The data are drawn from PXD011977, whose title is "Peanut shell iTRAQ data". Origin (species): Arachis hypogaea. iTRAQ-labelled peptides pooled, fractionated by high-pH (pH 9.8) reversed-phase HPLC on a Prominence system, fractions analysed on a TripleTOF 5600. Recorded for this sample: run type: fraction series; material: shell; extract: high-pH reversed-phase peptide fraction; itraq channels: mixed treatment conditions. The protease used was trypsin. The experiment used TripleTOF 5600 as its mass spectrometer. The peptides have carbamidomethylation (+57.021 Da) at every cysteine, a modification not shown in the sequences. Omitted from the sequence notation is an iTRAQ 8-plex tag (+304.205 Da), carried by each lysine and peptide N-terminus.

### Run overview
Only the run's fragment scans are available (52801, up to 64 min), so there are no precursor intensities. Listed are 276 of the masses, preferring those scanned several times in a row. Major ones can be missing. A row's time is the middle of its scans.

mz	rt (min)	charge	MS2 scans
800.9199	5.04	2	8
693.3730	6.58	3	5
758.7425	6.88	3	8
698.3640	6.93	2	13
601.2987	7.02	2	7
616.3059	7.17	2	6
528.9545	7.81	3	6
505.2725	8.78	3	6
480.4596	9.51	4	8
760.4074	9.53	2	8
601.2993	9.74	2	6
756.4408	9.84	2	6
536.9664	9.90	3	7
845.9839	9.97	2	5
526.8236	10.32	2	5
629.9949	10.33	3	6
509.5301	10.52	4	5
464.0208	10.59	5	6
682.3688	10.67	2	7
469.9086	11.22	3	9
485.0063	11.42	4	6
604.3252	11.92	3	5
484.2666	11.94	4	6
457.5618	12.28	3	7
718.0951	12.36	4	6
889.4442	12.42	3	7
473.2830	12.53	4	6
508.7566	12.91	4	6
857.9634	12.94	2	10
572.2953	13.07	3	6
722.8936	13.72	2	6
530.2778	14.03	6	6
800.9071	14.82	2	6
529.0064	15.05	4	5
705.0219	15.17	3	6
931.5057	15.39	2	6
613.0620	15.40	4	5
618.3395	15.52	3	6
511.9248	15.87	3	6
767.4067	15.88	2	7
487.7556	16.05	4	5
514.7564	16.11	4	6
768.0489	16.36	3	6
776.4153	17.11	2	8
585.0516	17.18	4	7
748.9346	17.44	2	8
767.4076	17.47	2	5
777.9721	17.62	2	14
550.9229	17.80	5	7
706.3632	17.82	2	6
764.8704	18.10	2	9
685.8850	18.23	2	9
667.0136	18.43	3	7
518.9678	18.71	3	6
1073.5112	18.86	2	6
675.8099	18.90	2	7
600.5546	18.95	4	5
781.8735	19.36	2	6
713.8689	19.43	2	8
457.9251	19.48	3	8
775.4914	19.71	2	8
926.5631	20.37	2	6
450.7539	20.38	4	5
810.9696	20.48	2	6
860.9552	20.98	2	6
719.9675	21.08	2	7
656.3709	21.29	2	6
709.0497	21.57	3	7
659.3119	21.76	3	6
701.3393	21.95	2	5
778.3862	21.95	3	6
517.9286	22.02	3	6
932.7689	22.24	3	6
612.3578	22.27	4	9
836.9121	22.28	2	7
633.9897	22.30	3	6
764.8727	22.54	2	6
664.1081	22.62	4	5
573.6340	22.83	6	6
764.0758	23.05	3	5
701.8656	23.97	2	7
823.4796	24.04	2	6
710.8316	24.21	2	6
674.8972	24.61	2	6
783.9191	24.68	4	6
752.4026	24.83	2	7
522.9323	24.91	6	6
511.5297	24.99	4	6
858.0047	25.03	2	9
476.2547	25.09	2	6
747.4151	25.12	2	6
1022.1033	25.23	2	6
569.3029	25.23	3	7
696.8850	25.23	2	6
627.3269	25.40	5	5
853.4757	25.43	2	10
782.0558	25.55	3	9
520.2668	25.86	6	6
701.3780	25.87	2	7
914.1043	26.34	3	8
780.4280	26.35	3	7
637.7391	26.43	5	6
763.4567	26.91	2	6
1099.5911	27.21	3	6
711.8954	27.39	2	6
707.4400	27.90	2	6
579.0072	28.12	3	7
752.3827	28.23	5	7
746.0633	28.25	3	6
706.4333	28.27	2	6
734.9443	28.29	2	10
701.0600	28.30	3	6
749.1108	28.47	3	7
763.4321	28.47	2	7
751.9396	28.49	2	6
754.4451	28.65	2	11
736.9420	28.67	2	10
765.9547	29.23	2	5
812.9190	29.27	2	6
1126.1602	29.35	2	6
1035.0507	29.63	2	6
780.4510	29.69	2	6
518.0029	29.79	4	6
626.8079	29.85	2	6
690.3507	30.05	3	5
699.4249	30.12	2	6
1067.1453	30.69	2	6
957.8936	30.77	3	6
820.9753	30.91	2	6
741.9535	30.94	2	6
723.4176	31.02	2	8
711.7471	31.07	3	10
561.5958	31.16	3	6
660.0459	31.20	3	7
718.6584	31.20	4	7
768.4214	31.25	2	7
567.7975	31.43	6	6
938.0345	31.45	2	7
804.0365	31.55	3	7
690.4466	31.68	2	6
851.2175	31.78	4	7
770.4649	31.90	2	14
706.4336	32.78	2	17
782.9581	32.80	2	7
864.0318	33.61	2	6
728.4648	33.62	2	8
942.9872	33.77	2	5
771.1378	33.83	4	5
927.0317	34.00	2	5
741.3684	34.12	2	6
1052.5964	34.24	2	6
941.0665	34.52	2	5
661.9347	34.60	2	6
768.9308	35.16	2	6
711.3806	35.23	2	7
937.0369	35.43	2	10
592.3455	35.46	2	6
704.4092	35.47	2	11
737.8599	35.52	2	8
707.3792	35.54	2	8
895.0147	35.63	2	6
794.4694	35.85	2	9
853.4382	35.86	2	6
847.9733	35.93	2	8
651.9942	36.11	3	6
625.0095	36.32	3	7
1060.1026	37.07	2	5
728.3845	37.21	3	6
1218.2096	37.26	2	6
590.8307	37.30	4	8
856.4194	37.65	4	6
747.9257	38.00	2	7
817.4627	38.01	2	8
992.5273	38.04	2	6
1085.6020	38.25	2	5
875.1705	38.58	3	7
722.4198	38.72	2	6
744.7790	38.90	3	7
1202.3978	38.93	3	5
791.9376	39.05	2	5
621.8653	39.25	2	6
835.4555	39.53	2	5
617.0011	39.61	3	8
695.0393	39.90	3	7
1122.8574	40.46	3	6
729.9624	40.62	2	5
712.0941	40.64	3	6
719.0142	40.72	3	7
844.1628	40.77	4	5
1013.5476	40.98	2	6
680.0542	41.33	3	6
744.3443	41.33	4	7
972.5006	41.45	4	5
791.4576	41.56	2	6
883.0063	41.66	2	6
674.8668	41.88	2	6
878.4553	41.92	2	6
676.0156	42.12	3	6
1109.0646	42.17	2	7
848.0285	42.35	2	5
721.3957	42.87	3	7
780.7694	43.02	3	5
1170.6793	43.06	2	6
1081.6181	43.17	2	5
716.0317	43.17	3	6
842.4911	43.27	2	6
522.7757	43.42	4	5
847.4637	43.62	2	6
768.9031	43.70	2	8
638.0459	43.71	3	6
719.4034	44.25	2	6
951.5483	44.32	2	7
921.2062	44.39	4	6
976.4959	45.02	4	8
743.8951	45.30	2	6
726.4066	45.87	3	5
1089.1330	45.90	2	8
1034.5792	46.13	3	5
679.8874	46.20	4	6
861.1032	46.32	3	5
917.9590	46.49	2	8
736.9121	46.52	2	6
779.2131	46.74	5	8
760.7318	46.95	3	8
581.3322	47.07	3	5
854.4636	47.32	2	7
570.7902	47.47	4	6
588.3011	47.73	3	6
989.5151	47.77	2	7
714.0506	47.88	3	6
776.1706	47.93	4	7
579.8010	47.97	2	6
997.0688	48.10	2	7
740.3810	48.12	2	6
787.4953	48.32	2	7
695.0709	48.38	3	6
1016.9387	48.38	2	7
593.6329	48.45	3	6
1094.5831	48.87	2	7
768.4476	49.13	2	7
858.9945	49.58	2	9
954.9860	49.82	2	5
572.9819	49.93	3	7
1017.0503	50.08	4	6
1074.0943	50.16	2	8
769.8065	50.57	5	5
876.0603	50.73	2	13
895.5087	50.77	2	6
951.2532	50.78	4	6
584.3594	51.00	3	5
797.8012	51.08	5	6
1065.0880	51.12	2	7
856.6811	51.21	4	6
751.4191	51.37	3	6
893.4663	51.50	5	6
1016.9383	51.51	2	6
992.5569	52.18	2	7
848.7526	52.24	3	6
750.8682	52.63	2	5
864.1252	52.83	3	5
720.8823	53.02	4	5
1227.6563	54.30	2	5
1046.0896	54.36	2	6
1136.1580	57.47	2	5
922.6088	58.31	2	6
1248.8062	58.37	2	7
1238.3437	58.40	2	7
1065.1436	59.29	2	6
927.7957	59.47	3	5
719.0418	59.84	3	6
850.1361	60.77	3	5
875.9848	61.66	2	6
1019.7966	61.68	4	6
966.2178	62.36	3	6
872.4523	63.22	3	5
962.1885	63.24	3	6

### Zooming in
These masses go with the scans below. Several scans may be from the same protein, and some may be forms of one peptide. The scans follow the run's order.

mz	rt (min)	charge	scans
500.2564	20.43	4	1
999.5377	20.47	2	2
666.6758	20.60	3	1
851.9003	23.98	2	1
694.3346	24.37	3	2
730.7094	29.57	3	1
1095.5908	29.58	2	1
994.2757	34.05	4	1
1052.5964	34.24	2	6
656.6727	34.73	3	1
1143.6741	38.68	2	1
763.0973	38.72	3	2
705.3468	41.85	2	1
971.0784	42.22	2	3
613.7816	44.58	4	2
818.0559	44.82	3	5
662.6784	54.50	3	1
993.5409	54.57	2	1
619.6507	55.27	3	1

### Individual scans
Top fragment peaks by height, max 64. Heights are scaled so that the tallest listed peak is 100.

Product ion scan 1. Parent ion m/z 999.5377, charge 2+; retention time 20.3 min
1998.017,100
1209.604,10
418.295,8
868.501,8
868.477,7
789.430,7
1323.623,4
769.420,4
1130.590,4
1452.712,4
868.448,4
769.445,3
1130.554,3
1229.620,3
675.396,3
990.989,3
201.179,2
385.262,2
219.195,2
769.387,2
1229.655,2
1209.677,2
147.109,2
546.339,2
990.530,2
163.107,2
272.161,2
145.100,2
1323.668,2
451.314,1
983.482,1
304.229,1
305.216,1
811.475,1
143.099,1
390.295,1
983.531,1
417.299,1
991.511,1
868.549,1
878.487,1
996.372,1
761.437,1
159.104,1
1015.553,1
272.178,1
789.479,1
Labelled peaks: 385.262 y3 +LPR, 769.420 y7, 868.477 y8 +V, 983.531 y9 +D, 1209.604 y11 +PE, 1323.668 y12 +N, 1452.712 y13 +E, 418.295 b1 +L, 675.396 b3 +QE, 789.430 b4 +N, 1015.553 b6 +PE, 1130.554 b7 +D, 1229.620 b8 +V, 390.295 a1, 990.530 p-18^2+
Ranked matches: {"LQENPEDVPTGELPR": "99%"}
Source protein: DNA replication licensing factor MCM5 (Ahy_A01g001332, A0A445EN43)

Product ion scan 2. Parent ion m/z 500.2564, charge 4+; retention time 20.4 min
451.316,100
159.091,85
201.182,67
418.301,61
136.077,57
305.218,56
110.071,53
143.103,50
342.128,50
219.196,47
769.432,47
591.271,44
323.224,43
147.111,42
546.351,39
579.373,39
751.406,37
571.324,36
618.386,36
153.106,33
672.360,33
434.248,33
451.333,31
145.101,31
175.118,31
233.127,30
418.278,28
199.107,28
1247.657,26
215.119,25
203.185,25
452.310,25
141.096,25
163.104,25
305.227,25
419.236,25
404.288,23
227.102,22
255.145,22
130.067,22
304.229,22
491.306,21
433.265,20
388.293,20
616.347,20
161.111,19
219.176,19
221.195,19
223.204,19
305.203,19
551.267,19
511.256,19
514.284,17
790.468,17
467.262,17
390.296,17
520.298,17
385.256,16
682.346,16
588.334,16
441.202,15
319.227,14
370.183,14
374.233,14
Same neutral mass as scan 1, in a different charge state and at about the same time. The peaks in common include that scan's b1, y3 and y7.
Labelled peaks: 175.118 y1 +R, 385.256 y3 +LP, 571.324 y5 +GE, 672.360 y6 +T, 769.432 y7 +P, 418.301 b1 +L, 546.351 b2 +Q, 255.145 y2-17, 751.406 y7-18, 390.296 a1
Ranked matches: {"LQENPEDVPTGELPR": "99%"}
Source protein: DNA replication licensing factor MCM5 (Ahy_A01g001332, A0A445EN43)

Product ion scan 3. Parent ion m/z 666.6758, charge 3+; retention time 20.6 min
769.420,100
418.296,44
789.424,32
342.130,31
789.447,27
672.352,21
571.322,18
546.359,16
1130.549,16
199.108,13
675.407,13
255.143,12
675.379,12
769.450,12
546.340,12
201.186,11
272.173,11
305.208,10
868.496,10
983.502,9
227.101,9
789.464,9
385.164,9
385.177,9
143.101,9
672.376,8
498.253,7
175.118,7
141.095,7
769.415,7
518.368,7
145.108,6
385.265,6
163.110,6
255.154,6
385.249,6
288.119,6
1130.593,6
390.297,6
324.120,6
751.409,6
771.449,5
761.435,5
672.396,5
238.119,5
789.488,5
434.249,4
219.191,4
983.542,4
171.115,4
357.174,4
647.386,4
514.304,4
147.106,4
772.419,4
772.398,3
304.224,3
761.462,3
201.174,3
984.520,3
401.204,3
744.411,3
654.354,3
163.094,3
The same neutral mass as scan 2, in a different charge state and at about the same time. Shared peaks include that scan's b1, b2, y1, y3, y5, y6 and y7.
Labelled peaks: 175.118 y1 +R, 272.173 y2 +P, 385.249 y3 +L, 514.304 y4 +E, 571.322 y5 +G, 672.376 y6 +T, 769.420 y7 +P, 868.496 y8 +V, 983.502 y9 +D, 418.296 b1 +L, 546.359 b2 +Q, 675.407 b3 +E, 789.447 b4 +N, 1130.549 b7 +PED, 255.143 y2-17, 654.354 y6-18, 751.409 y7-18, 772.419 b4-17, 390.297 a1, 518.368 a2, 171.115 int PT-28, 199.108 int PT, 227.101 int PE, 288.119 int TGE, 324.120 int PED-18, 342.130 int PED, 385.177 int PTGE, 401.204 int TGEL
Ranked matches: {"LQENPEDVPTGELPR": "99%"}
Source protein: DNA replication licensing factor MCM5 (Ahy_A01g001332, A0A445EN43)

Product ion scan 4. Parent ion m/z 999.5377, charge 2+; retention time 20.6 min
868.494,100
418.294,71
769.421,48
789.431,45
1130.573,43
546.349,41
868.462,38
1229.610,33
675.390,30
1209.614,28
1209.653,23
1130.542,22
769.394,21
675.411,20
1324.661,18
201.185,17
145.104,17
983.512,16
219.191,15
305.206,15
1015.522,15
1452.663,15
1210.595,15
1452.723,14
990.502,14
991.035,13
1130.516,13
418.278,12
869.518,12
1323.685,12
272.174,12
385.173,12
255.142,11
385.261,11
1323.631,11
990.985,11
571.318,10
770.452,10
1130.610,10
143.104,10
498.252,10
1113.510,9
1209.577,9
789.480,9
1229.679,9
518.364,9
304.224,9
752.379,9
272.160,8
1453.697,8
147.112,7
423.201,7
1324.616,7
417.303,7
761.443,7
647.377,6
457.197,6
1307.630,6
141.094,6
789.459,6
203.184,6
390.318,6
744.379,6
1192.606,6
Same precursor as scan 1 and at about the same time. Recurring here: that scan's b7, b8, y3, y7, y8, y9, y11 and y13.
Labelled peaks: 272.174 y2 +PR, 385.261 y3 +L, 571.318 y5 +GE, 769.421 y7 +PT, 868.494 y8 +V, 983.512 y9 +D, 1209.614 y11 +PE, 1323.631 y12 +N, 1452.723 y13 +E, 418.294 b1 +L, 546.349 b2 +Q, 675.390 b3 +E, 789.431 b4 +N, 1015.522 b6 +PE, 1130.573 b7 +D, 1229.610 b8 +V, 255.142 y2-17, 752.379 y7-17, 1192.606 y11-17, 518.364 a2, 761.443 a4, 990.502 p-18^2+, 385.173 int PTGE, 498.252 int PTGEL
Ranked matches: {"LQENPEDVPTGELPR": "99%"}
Source protein: DNA replication licensing factor MCM5 (Ahy_A01g001332, A0A445EN43)

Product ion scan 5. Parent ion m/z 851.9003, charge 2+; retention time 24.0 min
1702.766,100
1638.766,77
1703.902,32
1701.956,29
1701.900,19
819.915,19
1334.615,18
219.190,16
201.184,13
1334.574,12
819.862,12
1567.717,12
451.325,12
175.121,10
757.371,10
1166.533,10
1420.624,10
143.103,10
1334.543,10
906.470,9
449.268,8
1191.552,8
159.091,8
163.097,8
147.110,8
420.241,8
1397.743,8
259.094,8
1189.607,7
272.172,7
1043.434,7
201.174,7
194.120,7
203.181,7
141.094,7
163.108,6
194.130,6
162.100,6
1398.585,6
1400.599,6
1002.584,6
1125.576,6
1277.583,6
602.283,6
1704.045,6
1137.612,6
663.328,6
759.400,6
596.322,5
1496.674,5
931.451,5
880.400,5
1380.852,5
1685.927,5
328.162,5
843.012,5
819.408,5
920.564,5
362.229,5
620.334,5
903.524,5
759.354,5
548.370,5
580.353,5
Labelled peaks: 175.121 y1 +R, 449.268 b2 +GS, 759.400 b4 +FY, 906.470 b5 +F, 880.400 y7-64
Ranked matches: {"GSFYFM[+15.9949]EMNTR": "45%", "GSFYFMEM[+15.9949]NTR": "45%"}
Source protein: biotin carboxylase (Ahy_A03g013369, A0A445DVB4)

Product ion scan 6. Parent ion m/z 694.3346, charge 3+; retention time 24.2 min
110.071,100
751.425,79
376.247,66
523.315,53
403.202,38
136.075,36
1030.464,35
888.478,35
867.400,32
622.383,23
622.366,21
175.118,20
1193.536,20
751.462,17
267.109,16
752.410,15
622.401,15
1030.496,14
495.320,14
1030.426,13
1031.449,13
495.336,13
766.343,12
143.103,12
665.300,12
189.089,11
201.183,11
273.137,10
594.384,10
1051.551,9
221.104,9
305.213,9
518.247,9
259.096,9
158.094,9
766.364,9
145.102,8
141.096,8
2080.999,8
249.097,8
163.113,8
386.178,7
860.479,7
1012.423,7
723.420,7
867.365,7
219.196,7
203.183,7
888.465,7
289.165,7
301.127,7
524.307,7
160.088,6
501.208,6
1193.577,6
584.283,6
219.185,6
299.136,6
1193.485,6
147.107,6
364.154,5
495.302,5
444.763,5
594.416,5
Labelled peaks: 175.118 y1 +R, 289.165 y2 +N, 403.202 y3 +N, 665.300 y5 +FD, 766.343 y6 +T, 867.400 y7 +T, 1030.464 y8 +Y, 1193.536 y9 +Y, 376.247 b1 +A, 523.315 b2 +F, 622.383 b3 +V, 751.425 b4 +E, 888.478 b5 +H, 1051.551 b6 +Y, 158.094 y1-17, 386.178 y3-17, 501.208 y4-17, 1012.423 y8-18, 495.320 a2, 594.384 a3, 2080.999 p, 249.097 int EH-18, 267.109 int EH, 301.127 int HY, 110.071 imm(H), 136.075 imm(Y), 305.213 tag ion
Ranked matches: {"AFVEHYYTTFDNNR": "99%"}
Source protein: histidine kinase (Ahy_A03g010155, A0A445DLE0)

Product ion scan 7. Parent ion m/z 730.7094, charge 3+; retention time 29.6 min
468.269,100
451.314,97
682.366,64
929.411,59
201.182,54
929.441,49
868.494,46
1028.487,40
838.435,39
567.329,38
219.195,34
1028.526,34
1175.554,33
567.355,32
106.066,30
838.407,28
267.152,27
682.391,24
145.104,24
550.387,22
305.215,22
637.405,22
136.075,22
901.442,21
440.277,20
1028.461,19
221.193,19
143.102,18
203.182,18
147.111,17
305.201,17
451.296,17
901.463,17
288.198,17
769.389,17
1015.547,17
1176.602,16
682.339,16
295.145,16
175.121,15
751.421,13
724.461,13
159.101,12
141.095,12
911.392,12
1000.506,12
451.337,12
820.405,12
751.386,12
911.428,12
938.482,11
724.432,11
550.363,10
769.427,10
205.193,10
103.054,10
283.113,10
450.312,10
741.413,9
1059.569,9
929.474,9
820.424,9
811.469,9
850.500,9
Labelled peaks: 451.314 y1 +K, 550.387 y2 +V, 637.405 y3 +S, 724.461 y4 +S, 811.469 y5 +S, 868.494 y6 +G, 1015.547 y7 +F, 468.269 b1 +Y, 567.355 b2 +V, 682.366 b3 +D, 769.389 b4 +S, 929.441 b5 +C, 1028.487 b6 +V, 1175.554 b7 +F, 850.500 y6-18, 751.386 b4-18, 911.428 b5-18, 440.277 a1, 136.075 imm(Y)
Ranked matches: {"YVDSCVFFGSSSVK": "99%"}
Source protein: Carbohydrate-binding-like fold protein (Ahy_A06g027131, A0A445CMQ2)

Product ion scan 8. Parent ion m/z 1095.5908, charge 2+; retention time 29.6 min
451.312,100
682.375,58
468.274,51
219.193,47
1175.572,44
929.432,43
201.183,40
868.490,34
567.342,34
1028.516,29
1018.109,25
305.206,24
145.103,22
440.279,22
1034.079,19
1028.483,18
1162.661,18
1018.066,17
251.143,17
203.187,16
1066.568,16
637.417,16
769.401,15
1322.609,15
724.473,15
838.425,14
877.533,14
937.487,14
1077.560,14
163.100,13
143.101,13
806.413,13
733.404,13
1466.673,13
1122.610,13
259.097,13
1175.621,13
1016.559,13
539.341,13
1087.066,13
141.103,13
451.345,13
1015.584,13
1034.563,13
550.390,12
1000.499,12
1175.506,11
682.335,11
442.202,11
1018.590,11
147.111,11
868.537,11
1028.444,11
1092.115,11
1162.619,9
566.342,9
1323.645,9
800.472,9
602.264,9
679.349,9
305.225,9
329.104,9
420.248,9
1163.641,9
Same neutral mass as scan 7, at another charge and at about the same time. The peaks in common include that scan's b3, b4, b5, b7, y1, y2, y3 and y6.
Labelled peaks: 451.312 y1 +K, 550.390 y2 +V, 637.417 y3 +S, 868.490 y6 +GSS, 1015.584 y7 +F, 1162.661 y8 +F, 468.274 b1 +Y, 567.342 b2 +V, 682.375 b3 +D, 769.401 b4 +S, 929.432 b5 +C, 1028.516 b6 +V, 1175.572 b7 +F, 1466.673 b10 +FGS, 440.279 a1, 539.341 a2, 1000.499 a6, 1087.066 p-17^2+
Ranked matches: {"YVDSCVFFGSSSVK": "99%"}
Source protein: Carbohydrate-binding-like fold protein (Ahy_A06g027131, A0A445CMQ2)

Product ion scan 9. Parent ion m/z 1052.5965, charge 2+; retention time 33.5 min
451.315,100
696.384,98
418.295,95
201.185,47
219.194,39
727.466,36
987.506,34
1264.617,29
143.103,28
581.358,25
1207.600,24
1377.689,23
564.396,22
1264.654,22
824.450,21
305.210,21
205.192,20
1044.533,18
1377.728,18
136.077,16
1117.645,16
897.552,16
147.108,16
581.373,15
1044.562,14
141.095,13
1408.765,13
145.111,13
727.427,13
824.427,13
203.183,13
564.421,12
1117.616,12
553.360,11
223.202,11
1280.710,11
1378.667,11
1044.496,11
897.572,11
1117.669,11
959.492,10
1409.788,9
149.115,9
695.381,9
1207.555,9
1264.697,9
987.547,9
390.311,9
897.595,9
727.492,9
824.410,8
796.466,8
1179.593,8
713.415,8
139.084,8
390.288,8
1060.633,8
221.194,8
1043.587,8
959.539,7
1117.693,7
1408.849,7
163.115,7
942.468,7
Labelled peaks: 451.315 y1 +K, 564.396 y2 +I, 727.466 y3 +Y, 897.572 y5 +GI, 1060.633 y6 +Y, 1117.645 y7 +G, 1280.710 y8 +Y, 1408.765 y9 +Q, 418.295 b1 +L, 581.358 b2 +Y, 696.384 b3 +D, 824.450 b4 +Q, 987.506 b5 +Y, 1044.533 b6 +G, 1207.600 b7 +Y, 1264.617 b8 +G, 1377.689 b9 +I, 553.360 a2, 1179.593 a7, 1043.587 p-18^2+, 136.077 imm(Y), 305.210 tag ion
Ranked matches: {"LYDQYGYGIYIK": "99%"}
Source protein: PLAT domain-containing protein (Ahy_A10g050261, A0A445B8Z9)

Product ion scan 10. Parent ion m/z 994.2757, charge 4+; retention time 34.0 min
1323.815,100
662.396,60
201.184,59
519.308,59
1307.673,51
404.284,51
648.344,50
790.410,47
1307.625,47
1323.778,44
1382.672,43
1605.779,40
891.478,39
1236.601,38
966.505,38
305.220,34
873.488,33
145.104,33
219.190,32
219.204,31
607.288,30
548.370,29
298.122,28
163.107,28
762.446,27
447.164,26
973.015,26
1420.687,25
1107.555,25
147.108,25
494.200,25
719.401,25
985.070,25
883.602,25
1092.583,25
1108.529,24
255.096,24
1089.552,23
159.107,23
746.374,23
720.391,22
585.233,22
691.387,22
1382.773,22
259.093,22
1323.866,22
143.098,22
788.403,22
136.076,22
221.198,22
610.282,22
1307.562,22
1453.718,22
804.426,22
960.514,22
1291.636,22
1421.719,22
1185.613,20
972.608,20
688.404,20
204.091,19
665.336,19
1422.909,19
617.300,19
Labelled peaks: 883.602 y2 +KK, 1323.815 y6, 662.396 y6^2+, 404.284 b1 +V, 519.308 b2 +D, 648.344 b3 +E, 719.401 b4 +A, 790.410 b5 +A, 891.478 b6 +T, 1107.555 b8 +SE, 1236.601 b9 +E, 1307.625 b10 +A, 1420.687 b11 +L, 1605.779 b13 +NA, 1089.552 b8-18
Ranked matches: {"VDEAATSEEALNADASQDAEMVVPEVDKK": "90%"}
Source protein: UBA domain-containing protein (Ahy_B03g061739, A0A444ZRV1)

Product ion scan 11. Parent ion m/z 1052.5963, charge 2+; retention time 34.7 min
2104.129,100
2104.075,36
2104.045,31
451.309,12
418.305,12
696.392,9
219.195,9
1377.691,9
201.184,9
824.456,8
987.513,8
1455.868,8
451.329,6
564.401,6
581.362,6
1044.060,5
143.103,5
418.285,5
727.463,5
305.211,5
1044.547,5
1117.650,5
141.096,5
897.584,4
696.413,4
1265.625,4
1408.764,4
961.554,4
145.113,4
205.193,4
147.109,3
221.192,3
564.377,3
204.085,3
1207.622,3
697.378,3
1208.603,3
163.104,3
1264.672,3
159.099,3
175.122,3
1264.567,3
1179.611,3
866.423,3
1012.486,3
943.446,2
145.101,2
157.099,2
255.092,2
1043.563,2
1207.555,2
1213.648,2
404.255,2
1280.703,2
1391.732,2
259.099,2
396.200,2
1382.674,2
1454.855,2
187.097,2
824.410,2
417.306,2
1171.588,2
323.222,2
The same precursor as scan 9. Recurring here: scan 9's b6, b9, y2, y3, y5, y7, y8 and y9.
Labelled peaks: 564.401 y2 +IK, 727.463 y3 +Y, 897.584 y5 +GI, 1117.650 y7 +GY, 1280.703 y8 +Y, 1408.764 y9 +Q, 581.362 b2 +LY, 696.392 b3 +D, 824.456 b4 +Q, 987.513 b5 +Y, 1044.547 b6 +G, 1377.691 b9 +YGI, 1391.732 y9-17, 1043.563 p-18^2+, 1044.060 p-17^2+, 305.211 tag ion
Ranked matches: {"LYDQYGYGIYIK": "99%"}
Source protein: PLAT domain-containing protein (Ahy_A10g050261, A0A445B8Z9)

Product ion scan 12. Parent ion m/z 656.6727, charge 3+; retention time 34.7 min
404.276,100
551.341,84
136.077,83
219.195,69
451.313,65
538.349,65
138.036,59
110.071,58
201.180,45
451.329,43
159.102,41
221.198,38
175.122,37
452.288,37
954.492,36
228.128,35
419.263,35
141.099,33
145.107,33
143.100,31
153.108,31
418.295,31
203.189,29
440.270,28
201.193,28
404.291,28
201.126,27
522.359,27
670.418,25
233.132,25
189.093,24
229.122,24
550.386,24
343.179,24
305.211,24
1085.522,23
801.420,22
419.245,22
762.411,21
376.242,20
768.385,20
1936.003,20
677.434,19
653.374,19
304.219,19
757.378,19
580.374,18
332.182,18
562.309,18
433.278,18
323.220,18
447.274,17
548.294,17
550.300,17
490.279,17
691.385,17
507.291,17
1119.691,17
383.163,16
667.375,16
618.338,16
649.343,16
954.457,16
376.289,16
Labelled peaks: 175.122 y1 +R, 538.349 y4 +HLL, 653.374 y5 +D, 768.385 y6 +D, 954.457 y8 +GE, 1085.522 y9 +M, 404.276 b1 +V, 551.341 b2 +F, 376.289 a1, 670.418 a3, 110.071 imm(H), 305.211 tag ion
Ranked matches: {"VFFSPMGEDDHLLR at M+1": "99%"}
Source protein: a variant or close relative of ALIX V-shaped domain-containing protein (Ahy_A05g021677, A0A445CY02)

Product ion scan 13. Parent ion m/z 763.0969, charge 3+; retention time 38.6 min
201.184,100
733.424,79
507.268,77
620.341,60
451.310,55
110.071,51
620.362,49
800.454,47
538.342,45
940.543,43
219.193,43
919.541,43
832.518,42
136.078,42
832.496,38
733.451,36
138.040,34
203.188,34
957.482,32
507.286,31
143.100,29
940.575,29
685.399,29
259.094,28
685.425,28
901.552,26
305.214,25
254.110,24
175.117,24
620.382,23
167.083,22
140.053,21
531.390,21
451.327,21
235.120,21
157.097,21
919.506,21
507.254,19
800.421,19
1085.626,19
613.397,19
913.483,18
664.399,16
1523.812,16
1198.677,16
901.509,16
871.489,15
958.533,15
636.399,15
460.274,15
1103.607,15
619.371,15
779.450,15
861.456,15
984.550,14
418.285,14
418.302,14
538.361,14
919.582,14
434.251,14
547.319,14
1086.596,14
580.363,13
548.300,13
Labelled peaks: 451.327 y1 +K, 538.342 y2 +S, 685.425 y3 +F, 800.454 y4 +N[+0.9840], 871.489 y5 +A, 958.533 y6 +S, 507.268 b2 +SD, 620.362 b3 +I, 733.451 b4 +I, 832.518 b5 +V, 919.541 b6 +S, 1103.607 b8 +PS, 901.552 b6-18, 1085.626 b8-18, 1198.677 b9-18, 305.214 tag ion
Ranked matches: {"SDIIVSPSILSAN[+0.9840]FSK": "99%"}
Source protein: ribulose-phosphate 3-epimerase (Ahy_A01g000120, A0A445EJH9)

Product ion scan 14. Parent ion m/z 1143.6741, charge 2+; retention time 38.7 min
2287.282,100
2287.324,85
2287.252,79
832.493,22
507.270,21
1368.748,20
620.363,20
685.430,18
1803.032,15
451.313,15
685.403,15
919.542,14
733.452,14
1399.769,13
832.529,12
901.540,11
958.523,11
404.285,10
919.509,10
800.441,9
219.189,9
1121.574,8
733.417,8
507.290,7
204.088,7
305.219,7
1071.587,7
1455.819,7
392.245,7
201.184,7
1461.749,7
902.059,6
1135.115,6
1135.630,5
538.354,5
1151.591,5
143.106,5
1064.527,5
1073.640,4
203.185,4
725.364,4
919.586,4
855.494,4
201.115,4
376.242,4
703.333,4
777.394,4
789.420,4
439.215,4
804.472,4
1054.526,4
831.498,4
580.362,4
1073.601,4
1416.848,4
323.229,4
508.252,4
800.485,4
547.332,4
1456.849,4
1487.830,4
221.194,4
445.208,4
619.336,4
Against scan 13, the neutral mass is about 0.94 Da lighter. Recurring here: scan 13's b2, b3, b4, b6, y2 and y3.
Labelled peaks: 451.313 y1 +K, 538.354 y2 +S, 685.430 y3 +F, 392.245 b1 +S, 507.270 b2 +D, 620.363 b3 +I, 733.452 b4 +I, 832.493 b5 +V, 919.542 b6 +S, 1416.848 b11, 901.540 b6-18
Ranked matches: {"SDIIVSPSILSANFSK": "99%"}
Source protein: ribulose-phosphate 3-epimerase (Ahy_A01g000120, A0A445EJH9)

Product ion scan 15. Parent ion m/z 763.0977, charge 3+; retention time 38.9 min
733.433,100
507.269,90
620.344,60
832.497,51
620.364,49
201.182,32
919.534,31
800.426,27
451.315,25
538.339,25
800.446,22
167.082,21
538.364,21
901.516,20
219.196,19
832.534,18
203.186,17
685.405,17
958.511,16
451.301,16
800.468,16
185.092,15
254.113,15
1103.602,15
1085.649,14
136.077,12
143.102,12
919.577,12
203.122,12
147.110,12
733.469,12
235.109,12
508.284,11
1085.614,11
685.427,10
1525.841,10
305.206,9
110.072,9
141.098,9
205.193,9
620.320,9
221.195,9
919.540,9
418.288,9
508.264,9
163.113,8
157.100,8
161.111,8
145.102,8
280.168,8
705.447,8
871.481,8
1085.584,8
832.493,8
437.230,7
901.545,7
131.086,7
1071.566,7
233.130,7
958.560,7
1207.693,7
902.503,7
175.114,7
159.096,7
The same precursor as scan 13 and at about the same time. The peaks in common include scan 13's b2, b3, b6, y1, y3, y4, y5 and y6.
Labelled peaks: 451.315 y1 +K, 685.427 y3 +FS, 800.446 y4 +N[+0.9840], 871.481 y5 +A, 958.511 y6 +S, 507.269 b2 +SD, 620.364 b3 +I, 733.433 b4 +I, 832.497 b5 +V, 919.540 b6 +S, 901.516 b6-18, 1085.614 b8-18, 705.447 a4
Ranked matches: {"SDIIVSPSILSAN[+0.9840]FSK": "99%"}
Source protein: ribulose-phosphate 3-epimerase (Ahy_A01g000120, A0A445EJH9)

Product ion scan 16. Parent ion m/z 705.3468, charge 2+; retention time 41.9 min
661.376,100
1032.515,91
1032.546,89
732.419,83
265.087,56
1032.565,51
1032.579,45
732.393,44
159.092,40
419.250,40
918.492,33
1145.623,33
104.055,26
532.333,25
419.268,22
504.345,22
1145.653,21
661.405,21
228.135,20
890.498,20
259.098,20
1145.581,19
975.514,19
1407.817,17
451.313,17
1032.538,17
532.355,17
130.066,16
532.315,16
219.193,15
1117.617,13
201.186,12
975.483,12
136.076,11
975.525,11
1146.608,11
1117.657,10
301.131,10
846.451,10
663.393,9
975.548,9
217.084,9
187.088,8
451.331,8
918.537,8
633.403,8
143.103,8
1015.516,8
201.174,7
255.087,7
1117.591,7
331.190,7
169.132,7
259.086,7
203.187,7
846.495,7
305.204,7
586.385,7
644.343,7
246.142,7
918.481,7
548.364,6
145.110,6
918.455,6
Labelled peaks: 265.087 y2 +MD, 419.250 b1 +N, 532.333 b2 +L, 661.376 b3 +E, 732.419 b4 +A, 918.492 b5 +W, 975.525 b6 +G, 1032.538 b7 +G, 1145.623 b8 +L, 1015.516 b7-17, 504.345 a2, 890.498 a5, 228.135 int GGL, 301.131 int WGG, 104.055 imm(M), 159.092 imm(W)
Ranked matches: {"NLEAWGGLMD": "99%"}
Source protein: PLAT domain-containing protein (Ahy_A10g050261, A0A445B8Z9)

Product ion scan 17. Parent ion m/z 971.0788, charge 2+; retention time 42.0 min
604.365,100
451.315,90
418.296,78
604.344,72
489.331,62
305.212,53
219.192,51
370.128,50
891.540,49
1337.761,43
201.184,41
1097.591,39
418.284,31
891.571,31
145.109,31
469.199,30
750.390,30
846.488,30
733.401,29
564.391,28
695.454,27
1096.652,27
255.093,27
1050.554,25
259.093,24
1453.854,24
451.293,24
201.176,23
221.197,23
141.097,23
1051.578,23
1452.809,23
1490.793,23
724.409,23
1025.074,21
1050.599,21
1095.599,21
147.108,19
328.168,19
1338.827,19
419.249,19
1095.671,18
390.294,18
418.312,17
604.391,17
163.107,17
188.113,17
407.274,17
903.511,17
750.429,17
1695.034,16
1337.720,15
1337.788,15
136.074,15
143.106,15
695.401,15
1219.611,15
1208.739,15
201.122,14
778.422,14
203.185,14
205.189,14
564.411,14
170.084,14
Labelled peaks: 451.315 y1 +K, 564.411 y2 +I, 695.454 y3 +M, 891.571 y5 +PV, 1095.671 y7 +GF, 1208.739 y8 +I, 1337.788 y9 +E, 1452.809 y10 +N[+0.9840], 418.296 b1 +L, 489.331 b2 +A, 604.365 b3 +N[+0.9840], 733.401 b4 +E, 846.488 b5 +I, 903.511 b6 +G, 1490.793 b11, 328.168 int PVM, 305.212 tag ion
Ranked matches: {"LAN[+0.9840]EIGFPVMIK": "99%"}
Source protein: biotin carboxylase (Ahy_A03g013369, A0A445DVB4)

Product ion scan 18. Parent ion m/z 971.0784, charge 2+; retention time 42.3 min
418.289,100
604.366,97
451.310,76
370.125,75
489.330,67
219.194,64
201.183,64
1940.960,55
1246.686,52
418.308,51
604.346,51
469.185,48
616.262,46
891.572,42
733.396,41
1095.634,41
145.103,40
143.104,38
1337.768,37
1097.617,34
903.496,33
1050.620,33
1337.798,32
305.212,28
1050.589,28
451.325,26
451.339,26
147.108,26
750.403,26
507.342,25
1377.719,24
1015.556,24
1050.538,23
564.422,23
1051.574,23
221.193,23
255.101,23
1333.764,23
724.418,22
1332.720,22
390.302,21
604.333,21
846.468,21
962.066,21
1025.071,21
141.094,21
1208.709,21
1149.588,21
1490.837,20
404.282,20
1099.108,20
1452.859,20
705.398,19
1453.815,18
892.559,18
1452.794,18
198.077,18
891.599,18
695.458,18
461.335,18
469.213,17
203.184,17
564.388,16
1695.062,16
Same precursor as scan 17 and at about the same time. Shared peaks include that scan's b2, b3, b4, b6, y1, y5, y9 and y10.
Labelled peaks: 451.325 y1 +K, 564.388 y2 +I, 891.572 y5 +PVM, 1095.634 y7 +GF, 1208.709 y8 +I, 1337.768 y9 +E, 1452.794 y10 +N[+0.9840], 418.289 b1 +L, 489.330 b2 +A, 604.366 b3 +N[+0.9840], 733.396 b4 +E, 846.468 b5 +I, 903.496 b6 +G, 1050.589 b7 +F, 1246.686 b9 +PV, 1377.719 b10 +M, 1490.837 b11 +I, 390.302 a1, 461.335 a2, 705.398 a4, 962.066 p-18^2+, 305.212 tag ion
Ranked matches: {"LAN[+0.9840]EIGFPVMIK": "99%"}
Source protein: biotin carboxylase (Ahy_A03g013369, A0A445DVB4)

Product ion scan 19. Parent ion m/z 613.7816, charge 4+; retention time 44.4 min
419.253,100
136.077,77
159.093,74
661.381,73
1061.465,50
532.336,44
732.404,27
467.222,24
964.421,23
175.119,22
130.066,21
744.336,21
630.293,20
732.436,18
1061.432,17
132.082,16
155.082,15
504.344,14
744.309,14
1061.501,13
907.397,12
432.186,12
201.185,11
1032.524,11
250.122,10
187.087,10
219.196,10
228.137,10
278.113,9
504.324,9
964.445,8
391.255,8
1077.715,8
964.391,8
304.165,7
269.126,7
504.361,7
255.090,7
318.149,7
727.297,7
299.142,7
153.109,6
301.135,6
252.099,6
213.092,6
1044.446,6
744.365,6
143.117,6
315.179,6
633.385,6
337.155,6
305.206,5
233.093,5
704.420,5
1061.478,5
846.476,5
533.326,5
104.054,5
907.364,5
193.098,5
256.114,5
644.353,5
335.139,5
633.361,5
Relative to scan 16, this peptide measures about 1042.42 Da heavier. The peaks in common include scan 16's b1, b2, b3 and b7.
Labelled peaks: 175.119 y1 +R, 304.165 y2 +E, 467.222 y3 +Y, 630.293 y4 +Y, 744.336 y5 +N, 907.397 y6 +Y, 964.421 y7 +G, 1061.465 y8 +P, 419.253 b1 +N, 532.336 b2 +L, 661.381 b3 +E, 1032.524 b7, 727.297 y5-17, 1044.446 y8-17, 644.353 b3-17, 391.255 a1, 504.344 a2, 633.385 a3, 155.082 int PG, 278.113 int YN, 432.186 int PGYN, 104.054 imm(M), 136.077 imm(Y), 159.093 imm(W)
Ranked matches: {"NLEAWGGLMDPGYNYYER": "99%"}
Source protein: PLAT domain-containing protein (Ahy_A10g050261, A0A445B8Z9)

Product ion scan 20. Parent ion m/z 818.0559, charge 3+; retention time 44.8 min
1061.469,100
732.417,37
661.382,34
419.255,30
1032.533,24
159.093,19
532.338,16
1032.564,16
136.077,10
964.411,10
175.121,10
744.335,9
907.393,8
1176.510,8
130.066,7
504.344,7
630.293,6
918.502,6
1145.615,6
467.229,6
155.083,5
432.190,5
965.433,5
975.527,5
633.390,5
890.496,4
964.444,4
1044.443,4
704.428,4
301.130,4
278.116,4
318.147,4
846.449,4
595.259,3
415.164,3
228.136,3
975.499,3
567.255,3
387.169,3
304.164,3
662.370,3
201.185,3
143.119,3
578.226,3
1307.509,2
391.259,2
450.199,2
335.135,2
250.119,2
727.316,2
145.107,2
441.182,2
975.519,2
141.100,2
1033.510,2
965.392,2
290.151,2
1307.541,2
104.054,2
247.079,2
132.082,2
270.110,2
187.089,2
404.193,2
The same neutral mass as scan 19, in a different charge state and at about the same time. Recurring here: scan 19's y1, y2, y3, y4, y5, y6, y7 and y8.
Labelled peaks: 175.121 y1 +R, 304.164 y2 +E, 467.229 y3 +Y, 630.293 y4 +Y, 744.335 y5 +N, 907.393 y6 +Y, 964.411 y7 +G, 1061.469 y8 +P, 1176.510 y9 +D, 1307.541 y10 +M, 419.255 b1 +N, 532.338 b2 +L, 661.382 b3 +E, 732.417 b4 +A, 918.502 b5 +W, 975.519 b6 +G, 1032.533 b7 +G, 1145.615 b8 +L, 450.199 y3-17, 727.316 y5-17, 1044.443 y8-17, 391.259 a1, 504.344 a2, 633.390 a3, 704.428 a4, 155.083 int PG, 228.136 int GGL, 250.119 int YN-28, 270.110 int DPG, 278.116 int YN, 301.130 int WGG, 318.147 int PGY, 335.135 int GYN, 387.169 int EAW, 432.190 int PGYN, 104.054 imm(M), 136.077 imm(Y), 159.093 imm(W)
Ranked matches: {"NLEAWGGLMDPGYNYYER": "99%"}
Source protein: PLAT domain-containing protein (Ahy_A10g050261, A0A445B8Z9)

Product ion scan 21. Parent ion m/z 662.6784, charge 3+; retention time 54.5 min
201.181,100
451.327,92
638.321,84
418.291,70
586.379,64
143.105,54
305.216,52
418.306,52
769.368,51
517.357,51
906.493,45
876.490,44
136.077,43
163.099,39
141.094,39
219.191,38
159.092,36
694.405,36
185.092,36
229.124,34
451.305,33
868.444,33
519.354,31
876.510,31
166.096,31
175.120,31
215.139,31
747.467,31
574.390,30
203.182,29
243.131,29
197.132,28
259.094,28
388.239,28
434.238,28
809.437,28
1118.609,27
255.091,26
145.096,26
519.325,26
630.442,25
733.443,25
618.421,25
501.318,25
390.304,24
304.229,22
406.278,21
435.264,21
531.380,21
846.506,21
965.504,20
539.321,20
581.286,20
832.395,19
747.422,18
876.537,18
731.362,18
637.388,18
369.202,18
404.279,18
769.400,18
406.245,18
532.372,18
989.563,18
Labelled peaks: 175.120 y1 +R, 434.238 y4 +STA, 638.321 y6 +GF, 769.368 y7 +M, 868.444 y8 +V, 519.354 b2 +TI, 618.421 b3 +V, 747.467 b4 +E, 876.490 b5 +E, 989.563 b6 +L, 1118.609 b7 +E, 305.216 tag ion
Ranked matches: {"TIVEELEVMGFSTAR": "99%"}
Source protein: a variant or close relative of UBA domain-containing protein (Ahy_B03g061739, A0A444ZRV1)

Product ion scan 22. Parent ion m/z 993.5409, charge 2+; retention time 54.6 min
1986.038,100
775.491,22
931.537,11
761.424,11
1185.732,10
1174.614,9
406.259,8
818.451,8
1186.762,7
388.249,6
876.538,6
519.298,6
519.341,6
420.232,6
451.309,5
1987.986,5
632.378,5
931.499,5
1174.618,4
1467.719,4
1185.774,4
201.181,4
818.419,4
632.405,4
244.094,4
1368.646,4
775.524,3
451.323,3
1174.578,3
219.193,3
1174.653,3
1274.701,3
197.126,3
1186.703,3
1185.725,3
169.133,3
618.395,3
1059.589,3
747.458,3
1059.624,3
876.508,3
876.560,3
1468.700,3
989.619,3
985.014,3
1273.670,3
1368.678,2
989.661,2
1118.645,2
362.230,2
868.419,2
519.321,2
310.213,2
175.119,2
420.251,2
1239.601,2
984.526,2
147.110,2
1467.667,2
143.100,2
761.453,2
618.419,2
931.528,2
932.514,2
The same neutral mass as scan 21, at another charge and at about the same time. Recurring here: scan 21's b2, b3, b4, b5 and y1.
Labelled peaks: 175.119 y1 +R, 868.419 y8, 1239.601 y11 +ELE, 1368.646 y12 +E, 1467.719 y13 +V, 406.259 b1 +T, 519.341 b2 +I, 618.419 b3 +V, 747.458 b4 +E, 876.508 b5 +E, 1118.645 b7 +LE, 984.526 p-18^2+, 985.014 p-17^2+
Ranked matches: {"TIVEELEVMGFSTAR": "90%"}
Source protein: a variant or close relative of UBA domain-containing protein (Ahy_B03g061739, A0A444ZRV1)

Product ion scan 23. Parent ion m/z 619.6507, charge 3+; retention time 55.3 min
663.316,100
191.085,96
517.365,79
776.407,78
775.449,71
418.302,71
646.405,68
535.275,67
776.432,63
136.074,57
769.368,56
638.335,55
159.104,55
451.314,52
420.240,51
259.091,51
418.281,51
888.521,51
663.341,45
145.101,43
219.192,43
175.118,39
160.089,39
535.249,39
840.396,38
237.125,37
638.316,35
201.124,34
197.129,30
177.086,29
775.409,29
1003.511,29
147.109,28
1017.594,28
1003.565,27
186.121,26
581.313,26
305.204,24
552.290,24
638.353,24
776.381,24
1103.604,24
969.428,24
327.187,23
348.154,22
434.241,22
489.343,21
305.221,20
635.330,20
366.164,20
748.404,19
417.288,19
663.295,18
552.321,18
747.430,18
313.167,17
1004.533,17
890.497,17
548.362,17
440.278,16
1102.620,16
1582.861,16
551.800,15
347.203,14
Labelled peaks: 175.118 y1 +R, 347.203 y3 +TA, 434.241 y4 +S, 581.313 y5 +F, 638.335 y6 +G, 769.368 y7 +M, 840.396 y8 +A, 969.428 y9 +E, 418.302 b1 +L, 517.365 b2 +V, 646.405 b3 +E, 775.449 b4 +E, 888.521 b5 +L, 1017.594 b6 +E
Ranked matches: {"LVEELEAMGFSTAR": "99%"}
Source protein: UBA domain-containing protein (Ahy_B03g061739, A0A444ZRV1)

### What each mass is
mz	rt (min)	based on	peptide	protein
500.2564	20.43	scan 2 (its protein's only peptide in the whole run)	LQENPEDVPTGELPR	DNA replication licensing factor MCM5 (A0A445EN43) (rests on one peptide)
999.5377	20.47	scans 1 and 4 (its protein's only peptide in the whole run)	LQENPEDVPTGELPR	DNA replication licensing factor MCM5 (A0A445EN43) (rests on one peptide)
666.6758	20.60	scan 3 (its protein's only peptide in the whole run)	LQENPEDVPTGELPR	DNA replication licensing factor MCM5 (A0A445EN43) (rests on one peptide)
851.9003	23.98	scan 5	GSFYFM[+15.9949]EMNTR (site uncertain)	biotin carboxylase (A0A445DVB4)
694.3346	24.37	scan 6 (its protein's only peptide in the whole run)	AFVEHYYTTFDNNR	histidine kinase (A0A445DLE0) (rests on one peptide)
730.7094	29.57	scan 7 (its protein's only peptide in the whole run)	YVDSCVFFGSSSVK	Carbohydrate-binding-like fold protein (A0A445CMQ2) (rests on one peptide)
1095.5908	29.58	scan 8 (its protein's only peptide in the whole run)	YVDSCVFFGSSSVK	Carbohydrate-binding-like fold protein (A0A445CMQ2) (rests on one peptide)
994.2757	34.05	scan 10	VDEAATSEEALNADASQDAEMVVPEVDKK	UBA domain-containing protein (A0A444ZRV1)
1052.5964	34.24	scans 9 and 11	LYDQYGYGIYIK	PLAT domain-containing protein (A0A445B8Z9)
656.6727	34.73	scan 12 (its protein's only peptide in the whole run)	VFFSPMGEDDHLLR at M+1	a variant or close relative of ALIX V-shaped domain-containing protein (A0A445CY02) (rests on one peptide)
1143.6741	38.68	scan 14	SDIIVSPSILSANFSK	ribulose-phosphate 3-epimerase (A0A445EJH9)
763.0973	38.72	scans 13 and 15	SDIIVSPSILSAN[+0.9840]FSK	ribulose-phosphate 3-epimerase (A0A445EJH9)
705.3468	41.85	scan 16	NLEAWGGLMD	PLAT domain-containing protein (A0A445B8Z9)
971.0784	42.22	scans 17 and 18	LAN[+0.9840]EIGFPVMIK	biotin carboxylase (A0A445DVB4)
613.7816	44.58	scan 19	NLEAWGGLMDPGYNYYER	PLAT domain-containing protein (A0A445B8Z9)
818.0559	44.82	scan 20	NLEAWGGLMDPGYNYYER	PLAT domain-containing protein (A0A445B8Z9)
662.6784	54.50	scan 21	TIVEELEVMGFSTAR	a variant or close relative of UBA domain-containing protein (A0A444ZRV1)
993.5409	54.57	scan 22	TIVEELEVMGFSTAR	a variant or close relative of UBA domain-containing protein (A0A444ZRV1)
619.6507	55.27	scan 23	LVEELEAMGFSTAR	UBA domain-containing protein (A0A444ZRV1)

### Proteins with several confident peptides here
- Scans 5, 17 and 18: 2 peptides of biotin carboxylase (Ahy_A03g013369, A0A445DVB4). These scans cover residues 314-325 and 449-459 of its 637 residues.
- Scans 9, 11, 16, 19 and 20: 3 peptides of PLAT domain-containing protein (Ahy_A10g050261, A0A445B8Z9). These scans cover residues 66-95 of its 204 residues.
- Scans 10, 21, 22 and 23: 3 peptides of UBA domain-containing protein (Ahy_B03g061739, A0A444ZRV1) or of its close relatives.